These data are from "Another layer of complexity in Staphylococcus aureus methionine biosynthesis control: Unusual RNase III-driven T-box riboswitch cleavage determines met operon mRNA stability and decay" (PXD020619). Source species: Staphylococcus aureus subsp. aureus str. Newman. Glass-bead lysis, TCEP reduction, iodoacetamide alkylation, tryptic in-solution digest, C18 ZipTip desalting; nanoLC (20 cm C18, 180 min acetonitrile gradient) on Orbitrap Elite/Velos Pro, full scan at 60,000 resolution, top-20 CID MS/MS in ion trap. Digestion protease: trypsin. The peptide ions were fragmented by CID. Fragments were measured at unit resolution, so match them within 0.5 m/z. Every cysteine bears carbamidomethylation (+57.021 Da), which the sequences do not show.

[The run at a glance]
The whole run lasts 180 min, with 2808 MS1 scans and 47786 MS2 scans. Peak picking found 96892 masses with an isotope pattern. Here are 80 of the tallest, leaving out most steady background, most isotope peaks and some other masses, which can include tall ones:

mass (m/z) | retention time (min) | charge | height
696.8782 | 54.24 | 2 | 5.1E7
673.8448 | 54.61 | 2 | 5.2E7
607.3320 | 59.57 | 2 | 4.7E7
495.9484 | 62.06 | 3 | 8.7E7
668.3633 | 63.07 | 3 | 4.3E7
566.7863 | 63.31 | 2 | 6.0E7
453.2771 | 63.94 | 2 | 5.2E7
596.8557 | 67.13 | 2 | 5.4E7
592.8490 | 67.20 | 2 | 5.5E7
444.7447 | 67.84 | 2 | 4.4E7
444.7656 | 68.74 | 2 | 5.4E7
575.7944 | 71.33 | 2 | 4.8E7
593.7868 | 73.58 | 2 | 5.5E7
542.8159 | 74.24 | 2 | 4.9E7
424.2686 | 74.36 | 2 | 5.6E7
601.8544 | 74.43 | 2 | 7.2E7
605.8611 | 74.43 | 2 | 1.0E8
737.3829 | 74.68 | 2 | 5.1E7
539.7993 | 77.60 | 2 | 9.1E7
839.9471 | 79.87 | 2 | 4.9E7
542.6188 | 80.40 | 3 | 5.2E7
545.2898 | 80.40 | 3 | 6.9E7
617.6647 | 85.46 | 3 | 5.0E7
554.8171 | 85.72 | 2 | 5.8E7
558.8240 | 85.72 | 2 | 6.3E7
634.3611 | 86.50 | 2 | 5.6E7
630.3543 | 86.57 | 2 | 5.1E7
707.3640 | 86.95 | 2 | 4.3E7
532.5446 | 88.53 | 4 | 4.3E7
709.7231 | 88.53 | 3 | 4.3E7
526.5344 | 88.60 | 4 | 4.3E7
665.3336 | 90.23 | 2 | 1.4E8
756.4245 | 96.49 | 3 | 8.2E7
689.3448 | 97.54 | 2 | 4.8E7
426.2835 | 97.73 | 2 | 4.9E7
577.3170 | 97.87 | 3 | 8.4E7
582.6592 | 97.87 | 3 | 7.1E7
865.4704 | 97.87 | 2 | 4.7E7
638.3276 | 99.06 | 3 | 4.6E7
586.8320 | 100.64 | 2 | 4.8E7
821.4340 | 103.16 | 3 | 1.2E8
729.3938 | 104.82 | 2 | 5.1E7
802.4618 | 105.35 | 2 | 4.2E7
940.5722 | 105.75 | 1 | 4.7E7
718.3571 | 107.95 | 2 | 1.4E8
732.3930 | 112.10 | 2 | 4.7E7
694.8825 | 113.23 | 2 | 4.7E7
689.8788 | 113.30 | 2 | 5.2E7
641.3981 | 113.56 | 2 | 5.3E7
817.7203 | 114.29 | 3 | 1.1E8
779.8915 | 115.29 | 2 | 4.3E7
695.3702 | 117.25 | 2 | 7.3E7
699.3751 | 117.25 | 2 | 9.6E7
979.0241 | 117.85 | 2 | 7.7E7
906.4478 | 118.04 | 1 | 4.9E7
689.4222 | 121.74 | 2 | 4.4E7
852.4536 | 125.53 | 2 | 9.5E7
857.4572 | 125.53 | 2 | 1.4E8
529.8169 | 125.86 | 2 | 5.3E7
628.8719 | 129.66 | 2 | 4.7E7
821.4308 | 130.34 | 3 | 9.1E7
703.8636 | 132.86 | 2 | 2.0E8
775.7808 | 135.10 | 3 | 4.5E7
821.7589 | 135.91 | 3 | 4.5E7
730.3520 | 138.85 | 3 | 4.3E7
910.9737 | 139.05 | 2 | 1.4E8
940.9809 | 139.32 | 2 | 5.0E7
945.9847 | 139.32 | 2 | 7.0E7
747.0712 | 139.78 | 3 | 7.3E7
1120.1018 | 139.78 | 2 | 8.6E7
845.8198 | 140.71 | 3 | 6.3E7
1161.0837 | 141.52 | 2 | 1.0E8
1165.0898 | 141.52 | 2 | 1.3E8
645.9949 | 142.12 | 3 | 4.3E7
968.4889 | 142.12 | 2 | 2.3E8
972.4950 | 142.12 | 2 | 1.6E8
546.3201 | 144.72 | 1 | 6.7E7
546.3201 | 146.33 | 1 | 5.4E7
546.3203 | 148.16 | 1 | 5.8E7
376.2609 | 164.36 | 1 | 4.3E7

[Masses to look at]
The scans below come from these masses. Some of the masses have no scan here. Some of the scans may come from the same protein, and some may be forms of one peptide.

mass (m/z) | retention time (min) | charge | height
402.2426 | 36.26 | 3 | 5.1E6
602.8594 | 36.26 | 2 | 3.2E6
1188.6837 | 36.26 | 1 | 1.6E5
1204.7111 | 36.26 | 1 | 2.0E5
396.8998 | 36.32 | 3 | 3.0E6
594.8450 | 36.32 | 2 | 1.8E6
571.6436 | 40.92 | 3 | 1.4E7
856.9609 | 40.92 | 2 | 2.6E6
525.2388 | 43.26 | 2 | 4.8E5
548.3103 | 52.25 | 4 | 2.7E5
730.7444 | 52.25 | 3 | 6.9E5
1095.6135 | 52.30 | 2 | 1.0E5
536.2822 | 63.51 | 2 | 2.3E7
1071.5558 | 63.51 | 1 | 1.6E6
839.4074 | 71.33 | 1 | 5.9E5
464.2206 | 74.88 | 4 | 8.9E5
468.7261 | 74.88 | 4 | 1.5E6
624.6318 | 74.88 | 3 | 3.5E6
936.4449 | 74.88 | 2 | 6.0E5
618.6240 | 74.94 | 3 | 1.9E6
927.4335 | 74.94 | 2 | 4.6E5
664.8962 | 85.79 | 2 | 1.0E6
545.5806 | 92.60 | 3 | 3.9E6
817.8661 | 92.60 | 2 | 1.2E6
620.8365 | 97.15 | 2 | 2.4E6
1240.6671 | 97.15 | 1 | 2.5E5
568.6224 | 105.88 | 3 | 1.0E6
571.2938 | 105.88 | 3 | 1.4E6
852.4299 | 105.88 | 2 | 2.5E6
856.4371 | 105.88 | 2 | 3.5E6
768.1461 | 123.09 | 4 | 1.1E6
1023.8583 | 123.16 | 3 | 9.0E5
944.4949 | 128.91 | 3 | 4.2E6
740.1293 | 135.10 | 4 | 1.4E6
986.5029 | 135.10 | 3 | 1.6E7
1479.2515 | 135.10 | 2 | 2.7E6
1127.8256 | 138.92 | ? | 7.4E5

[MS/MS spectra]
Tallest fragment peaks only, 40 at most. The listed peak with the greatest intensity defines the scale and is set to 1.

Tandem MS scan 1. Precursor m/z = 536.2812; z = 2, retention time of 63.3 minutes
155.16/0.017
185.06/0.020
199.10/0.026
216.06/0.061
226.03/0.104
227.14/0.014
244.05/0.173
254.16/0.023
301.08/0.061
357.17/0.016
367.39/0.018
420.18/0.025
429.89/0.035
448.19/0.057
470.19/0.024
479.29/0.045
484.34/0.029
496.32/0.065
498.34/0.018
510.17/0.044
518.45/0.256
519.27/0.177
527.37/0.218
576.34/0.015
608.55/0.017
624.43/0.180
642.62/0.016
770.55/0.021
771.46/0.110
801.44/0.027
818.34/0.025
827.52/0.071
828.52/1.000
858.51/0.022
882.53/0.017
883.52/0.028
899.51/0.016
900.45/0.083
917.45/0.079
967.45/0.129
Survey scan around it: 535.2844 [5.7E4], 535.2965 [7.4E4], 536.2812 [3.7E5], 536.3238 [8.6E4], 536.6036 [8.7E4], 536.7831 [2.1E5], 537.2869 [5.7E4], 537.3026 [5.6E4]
Candidate sequences: {"NEGFQELVK[+8.0142]": "secure, 99%"}
From: Elongation factor Ts (tsf, P64054)
Annotation: 155.16: y1; 216.06: a2; 226.03: b2-H2O; 244.05: b2; 254.16: y2; 301.08: b3; 367.39: y3; 420.18: a4; 448.19: b4; 496.32: y4; 527.37: prec-H2O(2+); 576.34: b5; 624.43: y5; 771.46: y6; 801.44: b7-NH3; 818.34: b7; 828.52: y7; 900.45: b8-NH3; 917.45: b8

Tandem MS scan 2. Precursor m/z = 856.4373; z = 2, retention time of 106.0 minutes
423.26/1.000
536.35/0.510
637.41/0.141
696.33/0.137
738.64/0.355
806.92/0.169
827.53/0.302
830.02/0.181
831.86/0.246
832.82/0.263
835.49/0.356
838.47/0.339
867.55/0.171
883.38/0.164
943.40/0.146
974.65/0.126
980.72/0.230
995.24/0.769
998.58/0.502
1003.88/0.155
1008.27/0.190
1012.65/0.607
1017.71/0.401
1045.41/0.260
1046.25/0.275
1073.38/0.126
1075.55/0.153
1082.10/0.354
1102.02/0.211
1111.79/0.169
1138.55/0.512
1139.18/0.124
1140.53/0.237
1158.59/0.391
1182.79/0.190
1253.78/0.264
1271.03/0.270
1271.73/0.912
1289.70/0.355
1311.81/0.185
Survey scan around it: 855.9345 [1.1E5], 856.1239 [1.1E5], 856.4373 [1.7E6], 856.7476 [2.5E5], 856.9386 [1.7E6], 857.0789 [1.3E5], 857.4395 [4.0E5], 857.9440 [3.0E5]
Candidate sequences: {"AETVEALMETTLPNGK[+8.0142]": "secure, 99%"}
From: Elongation factor Ts (tsf, P64054)
Annotation: 423.26: y4; 536.35: y5; 637.41: y6; 696.33: b7-H2O; 738.64: y7; 827.53: b8-H2O; 867.55: y8; 974.65: b9; 998.58: y9; 1075.55: b10; 1111.79: y10; 1158.59: b11-H2O; 1182.79: y11; 1271.73: b12-H2O; 1289.70: b12; 1311.81: y12

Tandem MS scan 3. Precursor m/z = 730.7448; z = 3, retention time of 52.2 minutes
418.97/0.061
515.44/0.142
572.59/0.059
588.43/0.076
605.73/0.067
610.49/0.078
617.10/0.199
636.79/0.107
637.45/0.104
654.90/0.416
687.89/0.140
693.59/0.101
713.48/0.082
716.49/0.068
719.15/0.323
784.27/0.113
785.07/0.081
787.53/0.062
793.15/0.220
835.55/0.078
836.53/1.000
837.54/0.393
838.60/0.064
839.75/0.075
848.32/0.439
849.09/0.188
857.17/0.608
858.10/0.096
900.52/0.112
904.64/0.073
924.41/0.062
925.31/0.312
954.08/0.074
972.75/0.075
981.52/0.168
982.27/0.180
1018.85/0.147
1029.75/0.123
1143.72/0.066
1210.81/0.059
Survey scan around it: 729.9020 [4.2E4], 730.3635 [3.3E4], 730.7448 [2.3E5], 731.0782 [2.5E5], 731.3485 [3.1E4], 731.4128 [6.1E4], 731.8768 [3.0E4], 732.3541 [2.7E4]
Candidate sequences: {"EVLK[+8.0142]QQALNEGK[+8.0142]PENIVEK[+8.0142]": "secure, 99%"}
From: Elongation factor Ts (tsf, P64054)
Annotation: 515.44: y9(2+); 572.59: b10-H2O(2+); 588.43: b5-H2O; 610.49: y5; 617.10: y16(3+); 636.79: y11(2+) or b17(3+); 654.90: y17(3+); 687.89: y18(3+); 693.59: y12(2+); 716.49: b6-H2O; 784.27: y14-H2O(2+); 787.53: b7-H2O; 793.15: y14(2+); 836.53: y7; 837.54: y7+i; 848.32: b15(2+); 857.17: y15(2+); 900.52: b8-H2O; 904.64: b16(2+); 925.31: y16(2+); 954.08: b17(2+); 972.75: y8; 981.52: y17(2+); 1018.85: b18(2+); 1029.75: y9; 1143.72: b10-H2O

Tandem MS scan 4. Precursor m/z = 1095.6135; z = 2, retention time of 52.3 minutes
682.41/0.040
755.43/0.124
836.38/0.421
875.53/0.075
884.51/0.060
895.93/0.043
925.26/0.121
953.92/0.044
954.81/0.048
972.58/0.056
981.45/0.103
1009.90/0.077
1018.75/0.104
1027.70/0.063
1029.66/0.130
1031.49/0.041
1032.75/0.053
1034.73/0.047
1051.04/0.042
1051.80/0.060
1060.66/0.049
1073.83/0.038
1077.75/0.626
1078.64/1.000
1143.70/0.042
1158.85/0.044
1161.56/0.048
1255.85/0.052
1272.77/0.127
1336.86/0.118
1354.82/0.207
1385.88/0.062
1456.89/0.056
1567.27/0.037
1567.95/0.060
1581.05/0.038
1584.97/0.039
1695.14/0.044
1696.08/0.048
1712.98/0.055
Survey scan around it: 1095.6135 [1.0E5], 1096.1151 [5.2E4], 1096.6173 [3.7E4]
Same neutral mass as scan 3, in a different charge state and at about the same time. The peaks in common include that scan's b18(2+), y7, y8, y9, y16(2+) and y17(2+).
Candidate sequences: {"EVLK[+8.0142]QQALNEGK[+8.0142]PENIVEK[+8.0142]": "secure, 99%"}
From: Elongation factor Ts (tsf, P64054)
Annotation: 836.38: y7; 925.26: y16(2+); 972.58: y8; 981.45: y17(2+); 1018.75: b18(2+); 1029.66: y9; 1032.75: b9; 1143.70: b10-H2O; 1161.56: b10; 1255.85: y11-NH3; 1272.77: y11; 1336.86: b12-H2O; 1354.82: b12; 1385.88: y12; 1456.89: y13; 1567.95: y14-NH3; 1581.05: b14; 1584.97: y14; 1712.98: y15

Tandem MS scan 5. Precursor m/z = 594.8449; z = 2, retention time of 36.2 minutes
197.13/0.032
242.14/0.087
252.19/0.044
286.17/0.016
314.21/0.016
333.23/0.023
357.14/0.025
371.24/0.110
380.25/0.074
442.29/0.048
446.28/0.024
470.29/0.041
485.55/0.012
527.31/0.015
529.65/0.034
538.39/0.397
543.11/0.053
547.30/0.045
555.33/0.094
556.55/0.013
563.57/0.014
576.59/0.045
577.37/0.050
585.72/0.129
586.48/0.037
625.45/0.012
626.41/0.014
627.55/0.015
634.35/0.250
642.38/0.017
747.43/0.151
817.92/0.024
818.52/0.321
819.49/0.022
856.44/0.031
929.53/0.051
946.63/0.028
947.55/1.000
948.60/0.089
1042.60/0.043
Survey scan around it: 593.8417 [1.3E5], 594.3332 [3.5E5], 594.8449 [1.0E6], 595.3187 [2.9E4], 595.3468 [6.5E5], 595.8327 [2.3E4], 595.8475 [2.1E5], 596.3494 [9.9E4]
Candidate sequences: {"IKEAISTIGEK": "secure, 99%"}
From: Elongation factor Ts (tsf, P64054)
Annotation: 242.14: b2; 333.23: y3; 371.24: b3; 442.29: b4; 446.28: y4; 538.39: y10(2+); 547.30: y5; 555.33: b5; 585.72: prec-H2O(2+); 634.35: y6; 642.38: b6; 747.43: y7; 818.52: y8; 819.49: y8+i; 856.44: b8; 929.53: y9-H2O; 947.55: y9; 948.60: y9+i; 1042.60: b10

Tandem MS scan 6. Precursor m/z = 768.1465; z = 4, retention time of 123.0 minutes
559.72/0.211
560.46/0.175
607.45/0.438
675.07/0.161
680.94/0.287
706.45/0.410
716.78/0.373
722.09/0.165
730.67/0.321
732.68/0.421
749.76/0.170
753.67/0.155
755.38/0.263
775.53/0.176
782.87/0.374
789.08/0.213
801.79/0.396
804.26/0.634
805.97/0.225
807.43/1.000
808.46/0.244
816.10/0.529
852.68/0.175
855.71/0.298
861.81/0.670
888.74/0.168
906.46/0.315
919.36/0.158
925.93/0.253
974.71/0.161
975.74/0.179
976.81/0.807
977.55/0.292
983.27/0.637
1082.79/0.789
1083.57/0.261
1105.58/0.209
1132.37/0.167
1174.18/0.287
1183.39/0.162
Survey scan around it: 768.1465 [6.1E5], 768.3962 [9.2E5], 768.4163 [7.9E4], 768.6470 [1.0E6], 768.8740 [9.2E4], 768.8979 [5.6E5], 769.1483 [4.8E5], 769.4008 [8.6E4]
Candidate sequences: {"KYLQEICAVDQDFVKNPDVTVEAFLK": "secure, 99%"}
From: Elongation factor Ts (tsf, P64054)
Annotation: 607.45: y5; 675.07: b11(2+); 680.94: y12(2+); 706.45: y6; 730.67: y13(2+); 732.68: b12(2+); 755.38: b19(3+); 775.53: b6; 804.26: y14(2+); 805.97: b13(2+); 807.43: y7; 808.46: y7+i; 852.68: y15-H2O(2+); 855.71: b14(2+); 861.81: y15(2+); 906.46: y8; 919.36: b15(2+); 925.93: y16(2+); 976.81: b16(2+); 983.27: y17(2+); 1082.79: b18(2+); 1105.58: b9; 1132.37: b19(2+)

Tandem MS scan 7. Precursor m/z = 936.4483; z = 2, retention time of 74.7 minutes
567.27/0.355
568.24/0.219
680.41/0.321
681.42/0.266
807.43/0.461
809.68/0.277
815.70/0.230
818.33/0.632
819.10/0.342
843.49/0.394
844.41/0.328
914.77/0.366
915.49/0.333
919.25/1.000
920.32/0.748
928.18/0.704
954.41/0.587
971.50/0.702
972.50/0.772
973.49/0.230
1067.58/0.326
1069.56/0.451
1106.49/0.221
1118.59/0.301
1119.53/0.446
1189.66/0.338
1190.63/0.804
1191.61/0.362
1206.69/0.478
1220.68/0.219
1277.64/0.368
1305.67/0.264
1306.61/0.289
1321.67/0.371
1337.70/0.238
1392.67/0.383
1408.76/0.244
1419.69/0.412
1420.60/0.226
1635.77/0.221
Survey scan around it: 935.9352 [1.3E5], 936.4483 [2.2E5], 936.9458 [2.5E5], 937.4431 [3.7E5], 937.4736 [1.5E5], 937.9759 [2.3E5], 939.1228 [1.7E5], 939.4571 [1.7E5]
Candidate sequences: {"TK[+8.0142]TDNDAFGAYLHMGGR[+10.0083]": "secure, 99%"}
From: Elongation factor Ts (tsf, P64054)
Annotation: 567.27: y5; 680.41: y6; 843.49: y7; 971.50: y9; 1118.59: y10; 1189.66: y11; 1305.67: b12

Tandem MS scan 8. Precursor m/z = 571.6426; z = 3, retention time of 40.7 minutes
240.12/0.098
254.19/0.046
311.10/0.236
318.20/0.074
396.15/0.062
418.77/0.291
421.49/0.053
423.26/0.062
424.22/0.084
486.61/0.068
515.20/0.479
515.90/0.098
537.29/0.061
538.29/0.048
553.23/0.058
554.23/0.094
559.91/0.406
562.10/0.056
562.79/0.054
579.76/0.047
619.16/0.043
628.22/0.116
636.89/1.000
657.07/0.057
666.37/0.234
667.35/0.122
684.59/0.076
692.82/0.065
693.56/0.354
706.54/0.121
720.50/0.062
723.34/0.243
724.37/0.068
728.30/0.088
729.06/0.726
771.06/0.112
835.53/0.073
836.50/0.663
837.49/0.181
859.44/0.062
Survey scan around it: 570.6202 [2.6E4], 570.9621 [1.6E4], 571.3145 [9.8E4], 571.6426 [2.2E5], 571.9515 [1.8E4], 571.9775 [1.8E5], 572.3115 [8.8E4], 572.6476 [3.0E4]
Relative to scan 3, this peptide measures about 477.31 Da lighter. The peaks in common include scan 3's y7, y9(2+) and y12(2+).
Candidate sequences: {"QQALNEGK[+8.0142]PENIVEK[+8.0142]": "secure, 99%"}
From: Elongation factor Ts (tsf, P64054)
Annotation: 240.12: b2-NH3; 311.10: b3-NH3; 418.77: y7(2+); 423.26: b4-H2O; 424.22: b4-NH3; 515.20: y9(2+); 537.29: b5-H2O; 579.76: y10(2+); 636.89: y11(2+); 693.56: y12(2+); 706.54: b13-H2O(2+); 723.34: b7-H2O; 729.06: y13(2+); 771.06: b14-H2O(2+); 836.50: y7; 837.49: y7+i; 859.44: b8-H2O

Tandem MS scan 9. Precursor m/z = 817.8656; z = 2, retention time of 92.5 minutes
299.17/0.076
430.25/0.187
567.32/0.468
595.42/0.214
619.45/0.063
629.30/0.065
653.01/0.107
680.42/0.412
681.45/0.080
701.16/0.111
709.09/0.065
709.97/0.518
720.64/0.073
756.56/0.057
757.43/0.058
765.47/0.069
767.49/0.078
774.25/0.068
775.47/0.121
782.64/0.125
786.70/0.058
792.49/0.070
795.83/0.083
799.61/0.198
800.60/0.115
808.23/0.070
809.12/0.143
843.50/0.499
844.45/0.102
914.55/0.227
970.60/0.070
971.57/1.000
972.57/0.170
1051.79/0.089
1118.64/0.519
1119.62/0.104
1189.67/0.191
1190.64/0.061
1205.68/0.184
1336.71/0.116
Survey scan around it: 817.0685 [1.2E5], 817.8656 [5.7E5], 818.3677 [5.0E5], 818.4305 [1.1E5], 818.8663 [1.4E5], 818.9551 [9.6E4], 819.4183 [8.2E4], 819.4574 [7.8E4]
Relative to scan 7, this peptide measures about 237.17 Da lighter. Shared peaks include scan 7's y5, y6, y7, y9, y10 and y11.
Candidate sequences: {"TDNDAFGAYLHMGGR[+10.0083]": "secure, 99%"}
From: Elongation factor Ts (tsf, P64054)
Annotation: 299.17: y3; 430.25: y4; 567.32: y5; 595.42: y11(2+); 653.01: y12(2+); 680.42: y6; 681.45: y6+i; 709.97: y13(2+); 767.49: y14(2+); 774.25: b8-H2O; 775.47: b8-NH3; 792.49: b8; 809.12: prec-H2O(2+); 843.50: y7; 844.45: y7+i; 914.55: y8; 971.57: y9; 972.57: y9+i; 1118.64: y10; 1119.62: y10+i; 1189.67: y11; 1190.64: y11+i; 1205.68: b11; 1336.71: b12

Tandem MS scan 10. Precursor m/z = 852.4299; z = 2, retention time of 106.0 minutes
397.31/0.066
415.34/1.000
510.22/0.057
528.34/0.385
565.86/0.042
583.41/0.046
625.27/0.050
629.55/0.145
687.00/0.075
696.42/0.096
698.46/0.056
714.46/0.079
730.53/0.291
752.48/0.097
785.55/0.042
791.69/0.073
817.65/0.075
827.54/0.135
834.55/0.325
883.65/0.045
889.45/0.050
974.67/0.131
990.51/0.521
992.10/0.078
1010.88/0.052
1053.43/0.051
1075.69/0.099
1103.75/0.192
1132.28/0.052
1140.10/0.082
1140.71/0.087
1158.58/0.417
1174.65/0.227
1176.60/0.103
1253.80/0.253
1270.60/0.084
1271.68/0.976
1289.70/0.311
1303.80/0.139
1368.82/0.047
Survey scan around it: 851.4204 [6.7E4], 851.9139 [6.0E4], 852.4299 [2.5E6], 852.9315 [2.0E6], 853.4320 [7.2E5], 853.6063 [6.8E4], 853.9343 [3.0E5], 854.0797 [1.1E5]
Against scan 2, this peptide measures about 8.01 Da lighter. Shared peaks include that scan's b9, b10 and b12. Moved by the same mass: scan 2's y4 to 415.34, y5 to 528.34, y6 to 629.55, y7 to 730.53, y9 to 990.51.
Candidate sequences: {"AETVEALMETTLPNGK": "secure, 99%"}
From: Elongation factor Ts (tsf, P64054)
Annotation: 397.31: y4-H2O; 415.34: y4; 528.34: y5; 583.41: b6-H2O; 629.55: y6; 696.42: b7-H2O; 714.46: b7; 730.53: y7; 752.48: y14(2+); 827.54: b8-H2O; 974.67: b9; 990.51: y9; 1075.69: b10; 1103.75: y10; 1158.58: b11-H2O; 1174.65: y11; 1176.60: b11; 1271.68: b12-H2O; 1289.70: b12; 1303.80: y12; 1368.82: b13-H2O

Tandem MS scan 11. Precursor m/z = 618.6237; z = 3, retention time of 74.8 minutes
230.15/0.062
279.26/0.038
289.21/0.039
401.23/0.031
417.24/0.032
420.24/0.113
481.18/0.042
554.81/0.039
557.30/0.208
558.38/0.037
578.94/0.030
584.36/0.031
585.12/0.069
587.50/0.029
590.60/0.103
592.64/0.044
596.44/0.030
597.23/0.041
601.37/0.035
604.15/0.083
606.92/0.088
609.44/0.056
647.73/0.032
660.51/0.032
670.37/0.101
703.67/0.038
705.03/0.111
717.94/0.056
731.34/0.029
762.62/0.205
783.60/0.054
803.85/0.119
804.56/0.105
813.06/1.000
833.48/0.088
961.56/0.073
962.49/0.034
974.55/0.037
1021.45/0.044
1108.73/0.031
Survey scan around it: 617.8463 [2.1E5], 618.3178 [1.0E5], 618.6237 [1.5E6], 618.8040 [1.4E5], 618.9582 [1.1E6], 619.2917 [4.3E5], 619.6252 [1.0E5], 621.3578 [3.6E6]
Candidate sequences: {"TKTDNDAFGAYLHMGGR": "secure, 99%"}
From: Elongation factor Ts (tsf, P64054)
Annotation: 230.15: b2; 279.26: y5(2+); 289.21: y3; 417.24: y7(2+); 420.24: y4; 481.18: y9(2+); 554.81: y10(2+); 557.30: y5; 558.38: y5+i; 590.60: y11(2+); 670.37: y6; 705.03: y13(2+); 717.94: b13(2+); 762.62: y14(2+); 783.60: b14(2+); 803.85: y15-H2O(2+) or b15-NH3(2+); 813.06: y15(2+); 833.48: y7; 961.56: y9; 962.49: y9+i; 1021.45: b10

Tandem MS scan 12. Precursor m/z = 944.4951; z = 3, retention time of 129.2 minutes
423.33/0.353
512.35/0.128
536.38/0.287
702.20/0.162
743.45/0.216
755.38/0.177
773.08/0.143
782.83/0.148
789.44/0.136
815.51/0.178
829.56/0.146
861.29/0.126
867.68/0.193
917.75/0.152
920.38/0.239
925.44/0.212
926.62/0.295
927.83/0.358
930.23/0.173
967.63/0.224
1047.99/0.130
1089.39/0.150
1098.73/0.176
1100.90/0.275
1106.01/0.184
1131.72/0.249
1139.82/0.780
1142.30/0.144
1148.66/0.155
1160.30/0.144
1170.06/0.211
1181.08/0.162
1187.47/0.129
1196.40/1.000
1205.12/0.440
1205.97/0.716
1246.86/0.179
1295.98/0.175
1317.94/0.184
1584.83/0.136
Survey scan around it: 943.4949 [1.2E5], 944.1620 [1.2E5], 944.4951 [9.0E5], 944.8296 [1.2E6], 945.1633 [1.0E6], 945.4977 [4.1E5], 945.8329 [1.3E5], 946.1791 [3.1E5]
Against scan 2, the neutral mass is about 1119.60 Da heavier. The peaks in common include that scan's y4, y5 and y8.
Candidate sequences: {"EIANQVLDTK[+8.0142]AETVEALMETTLPNGK[+8.0142]": "favoured, 80%"}
From: Elongation factor Ts (tsf, P64054), if the peptide is right
Annotation: 423.33: y4; 536.38: y5; 861.29: b16(2+); 867.68: y8; 917.75: b17(2+); 967.63: b9-NH3; 1047.99: b19(2+); 1089.39: y20(2+) or b20-H2O(2+); 1139.82: b21-H2O(2+); 1148.66: b21(2+); 1196.40: b22-H2O(2+); 1205.12: b22(2+)

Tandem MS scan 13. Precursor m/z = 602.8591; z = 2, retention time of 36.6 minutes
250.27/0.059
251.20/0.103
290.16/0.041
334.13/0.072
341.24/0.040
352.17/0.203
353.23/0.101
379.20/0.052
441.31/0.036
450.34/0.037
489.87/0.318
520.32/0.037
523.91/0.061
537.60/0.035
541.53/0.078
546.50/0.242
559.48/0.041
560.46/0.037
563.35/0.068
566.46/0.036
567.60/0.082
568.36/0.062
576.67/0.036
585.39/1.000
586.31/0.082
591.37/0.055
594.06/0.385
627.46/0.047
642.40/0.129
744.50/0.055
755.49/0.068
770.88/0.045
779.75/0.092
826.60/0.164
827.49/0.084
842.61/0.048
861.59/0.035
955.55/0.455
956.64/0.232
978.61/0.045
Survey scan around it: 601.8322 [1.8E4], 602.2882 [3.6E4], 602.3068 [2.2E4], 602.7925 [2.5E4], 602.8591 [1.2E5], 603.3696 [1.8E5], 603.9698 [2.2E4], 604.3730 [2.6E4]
Candidate sequences: {"IK[+8.0142]EAISTIGEK[+8.0142]": "secure, 99%"}
From: Elongation factor Ts (tsf, P64054)
Annotation: 250.27: b2; 341.24: y3; 379.20: b3; 450.34: b4; 546.50: y10(2+); 563.35: b5; 594.06: prec-H2O(2+); 642.40: y6; 755.49: y7; 826.60: y8; 827.49: y8+i; 955.55: y9; 956.64: y9+i

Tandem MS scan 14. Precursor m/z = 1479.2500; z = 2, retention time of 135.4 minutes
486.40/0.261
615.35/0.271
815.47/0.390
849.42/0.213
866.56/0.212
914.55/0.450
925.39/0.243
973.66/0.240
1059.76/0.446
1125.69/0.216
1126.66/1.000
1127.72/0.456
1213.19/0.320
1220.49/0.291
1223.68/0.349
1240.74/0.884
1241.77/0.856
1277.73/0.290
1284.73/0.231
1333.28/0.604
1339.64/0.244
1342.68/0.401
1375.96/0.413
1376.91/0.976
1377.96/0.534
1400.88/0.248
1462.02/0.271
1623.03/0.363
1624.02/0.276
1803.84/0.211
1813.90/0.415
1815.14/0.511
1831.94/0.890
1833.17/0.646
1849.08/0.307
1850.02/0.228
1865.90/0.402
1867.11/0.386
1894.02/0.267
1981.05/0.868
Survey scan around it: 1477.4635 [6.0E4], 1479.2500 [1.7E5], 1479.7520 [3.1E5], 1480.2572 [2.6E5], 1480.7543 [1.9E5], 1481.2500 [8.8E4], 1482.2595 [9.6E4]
Candidate sequences: {"YLQEICAVDQDFVK[+8.0142]NPDVTVEAFLK[+8.0142]": "probable, 90%"}
From: Elongation factor Ts (tsf, P64054)
Annotation: 486.40: y4; 615.35: y5; 815.47: y7; 914.55: y8; 1126.66: y10; 1127.72: y10+i; 1220.49: b10; 1223.68: y11-NH3; 1240.74: y11; 1241.77: y11+i; 1376.91: y12; 1377.96: y12+i; 1623.03: y14; 1624.02: y14+i; 1803.84: a15; 1813.90: b15-H2O; 1831.94: b15; 1865.90: y16; 1981.05: y17

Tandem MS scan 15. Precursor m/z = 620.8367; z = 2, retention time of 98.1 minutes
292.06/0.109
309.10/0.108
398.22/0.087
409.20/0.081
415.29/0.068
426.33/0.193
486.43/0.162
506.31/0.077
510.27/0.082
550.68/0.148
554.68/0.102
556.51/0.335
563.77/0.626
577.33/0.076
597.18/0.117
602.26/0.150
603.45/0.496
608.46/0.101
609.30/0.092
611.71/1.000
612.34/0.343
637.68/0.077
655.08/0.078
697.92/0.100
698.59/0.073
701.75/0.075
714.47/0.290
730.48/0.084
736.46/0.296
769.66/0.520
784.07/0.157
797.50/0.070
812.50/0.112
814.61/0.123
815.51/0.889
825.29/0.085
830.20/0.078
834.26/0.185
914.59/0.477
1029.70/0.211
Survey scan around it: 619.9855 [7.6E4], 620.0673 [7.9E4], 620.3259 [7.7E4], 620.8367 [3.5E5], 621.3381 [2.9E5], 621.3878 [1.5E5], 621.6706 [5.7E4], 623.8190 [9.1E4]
Compared with scan 14, the neutral mass is about 1716.83 Da lighter. The peaks in common include that scan's y4, y7 and y8.
Candidate sequences: {"NPDVTVEAFLK[+8.0142]": "secure, 99%"}
From: Elongation factor Ts (tsf, P64054)
Annotation: 309.10: b3-H2O; 398.22: a4; 409.20: b4-NH3; 415.29: y3; 426.33: b4; 486.43: y4; 506.31: y9-H2O(2+); 510.27: b5-NH3; 563.77: y10(2+); 608.46: b6-H2O; 611.71: prec-H2O(2+); 714.47: y6; 797.50: y7-H2O; 815.51: y7; 914.59: y8; 1029.70: y9

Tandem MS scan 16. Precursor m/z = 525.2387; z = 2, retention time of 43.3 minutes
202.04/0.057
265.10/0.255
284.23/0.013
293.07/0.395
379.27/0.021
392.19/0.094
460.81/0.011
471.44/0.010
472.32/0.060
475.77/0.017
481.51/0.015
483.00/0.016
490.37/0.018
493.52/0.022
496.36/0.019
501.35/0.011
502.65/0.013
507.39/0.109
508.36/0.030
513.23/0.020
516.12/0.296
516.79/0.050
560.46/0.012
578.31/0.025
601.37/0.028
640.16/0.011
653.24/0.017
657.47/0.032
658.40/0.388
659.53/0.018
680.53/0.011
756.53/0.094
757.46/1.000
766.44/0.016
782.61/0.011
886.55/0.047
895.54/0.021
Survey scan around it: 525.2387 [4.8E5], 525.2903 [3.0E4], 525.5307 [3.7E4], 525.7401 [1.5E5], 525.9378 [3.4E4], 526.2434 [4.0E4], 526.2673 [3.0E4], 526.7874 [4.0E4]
Candidate sequences: {"YEVGEGMEK[+8.0142]": "secure, 99%"}
From: Elongation factor Ts (tsf, P64054)
Annotation: 265.10: a2; 284.23: y2; 293.07: b2; 379.27: y7(2+); 392.19: b3; 472.32: y4; 516.12: prec-H2O(2+); 578.31: b5; 601.37: y5; 658.40: y6; 659.53: y6+i; 757.46: y7; 766.44: b7; 886.55: y8; 895.54: b8

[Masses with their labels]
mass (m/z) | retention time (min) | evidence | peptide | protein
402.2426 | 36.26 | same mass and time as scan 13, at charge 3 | IK[+8.0142]EAISTIGEK[+8.0142] | tsf
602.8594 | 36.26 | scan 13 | IK[+8.0142]EAISTIGEK[+8.0142] | tsf
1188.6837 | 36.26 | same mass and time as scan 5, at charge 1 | IKEAISTIGEK | tsf
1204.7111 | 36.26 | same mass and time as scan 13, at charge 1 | IK[+8.0142]EAISTIGEK[+8.0142] | tsf
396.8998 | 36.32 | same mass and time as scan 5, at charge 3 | IKEAISTIGEK | tsf
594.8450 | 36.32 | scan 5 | IKEAISTIGEK | tsf
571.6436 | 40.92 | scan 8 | QQALNEGK[+8.0142]PENIVEK[+8.0142] | tsf
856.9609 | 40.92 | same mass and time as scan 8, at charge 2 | QQALNEGK[+8.0142]PENIVEK[+8.0142] | tsf
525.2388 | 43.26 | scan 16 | YEVGEGMEK[+8.0142] | tsf
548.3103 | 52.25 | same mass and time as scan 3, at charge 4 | EVLK[+8.0142]QQALNEGK[+8.0142]PENIVEK[+8.0142] | tsf
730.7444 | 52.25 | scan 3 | EVLK[+8.0142]QQALNEGK[+8.0142]PENIVEK[+8.0142] | tsf
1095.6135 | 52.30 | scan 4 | EVLK[+8.0142]QQALNEGK[+8.0142]PENIVEK[+8.0142] | tsf
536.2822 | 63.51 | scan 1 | NEGFQELVK[+8.0142] | tsf
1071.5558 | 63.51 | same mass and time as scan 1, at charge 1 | NEGFQELVK[+8.0142] | tsf
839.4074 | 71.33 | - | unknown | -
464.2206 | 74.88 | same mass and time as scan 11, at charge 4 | TKTDNDAFGAYLHMGGR | tsf
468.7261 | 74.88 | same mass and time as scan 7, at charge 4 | TK[+8.0142]TDNDAFGAYLHMGGR[+10.0083] | tsf
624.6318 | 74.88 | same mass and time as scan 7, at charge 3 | TK[+8.0142]TDNDAFGAYLHMGGR[+10.0083] | tsf
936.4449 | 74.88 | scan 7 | TK[+8.0142]TDNDAFGAYLHMGGR[+10.0083] | tsf
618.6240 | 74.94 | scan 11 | TKTDNDAFGAYLHMGGR | tsf
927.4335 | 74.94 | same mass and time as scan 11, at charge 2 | TKTDNDAFGAYLHMGGR | tsf
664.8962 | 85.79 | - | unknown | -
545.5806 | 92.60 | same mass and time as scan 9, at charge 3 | TDNDAFGAYLHMGGR[+10.0083] | tsf
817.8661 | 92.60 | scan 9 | TDNDAFGAYLHMGGR[+10.0083] | tsf
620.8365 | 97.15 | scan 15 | NPDVTVEAFLK[+8.0142] | tsf
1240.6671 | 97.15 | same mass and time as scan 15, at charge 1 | NPDVTVEAFLK[+8.0142] | tsf
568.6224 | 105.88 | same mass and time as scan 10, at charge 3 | AETVEALMETTLPNGK | tsf
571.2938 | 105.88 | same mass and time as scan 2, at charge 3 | AETVEALMETTLPNGK[+8.0142] | tsf
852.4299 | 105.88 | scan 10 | AETVEALMETTLPNGK | tsf
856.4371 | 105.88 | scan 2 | AETVEALMETTLPNGK[+8.0142] | tsf
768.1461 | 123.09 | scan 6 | KYLQEICAVDQDFVKNPDVTVEAFLK | tsf
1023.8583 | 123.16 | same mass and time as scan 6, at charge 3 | KYLQEICAVDQDFVKNPDVTVEAFLK | tsf
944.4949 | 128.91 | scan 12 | EIANQVLDTK[+8.0142]AETVEALMETTLPNGK[+8.0142] (uncertain) | tsf, if the peptide is right
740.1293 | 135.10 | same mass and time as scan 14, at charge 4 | YLQEICAVDQDFVK[+8.0142]NPDVTVEAFLK[+8.0142] | tsf
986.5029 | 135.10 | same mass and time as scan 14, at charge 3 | YLQEICAVDQDFVK[+8.0142]NPDVTVEAFLK[+8.0142] | tsf
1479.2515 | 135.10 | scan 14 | YLQEICAVDQDFVK[+8.0142]NPDVTVEAFLK[+8.0142] | tsf
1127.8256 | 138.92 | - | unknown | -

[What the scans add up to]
- Scans 1, 2, 3, 4, 5, 6, 7, 8, 9, 10, 11, 13, 14, 15 and 16: 11 peptides of Elongation factor Ts (tsf, P64054). These scans cover residues 86-94, 105-120, 126-136, 146-162, 208-226, 234-259 and 271-279 of its 293 residues. Scan 12 may belong here too.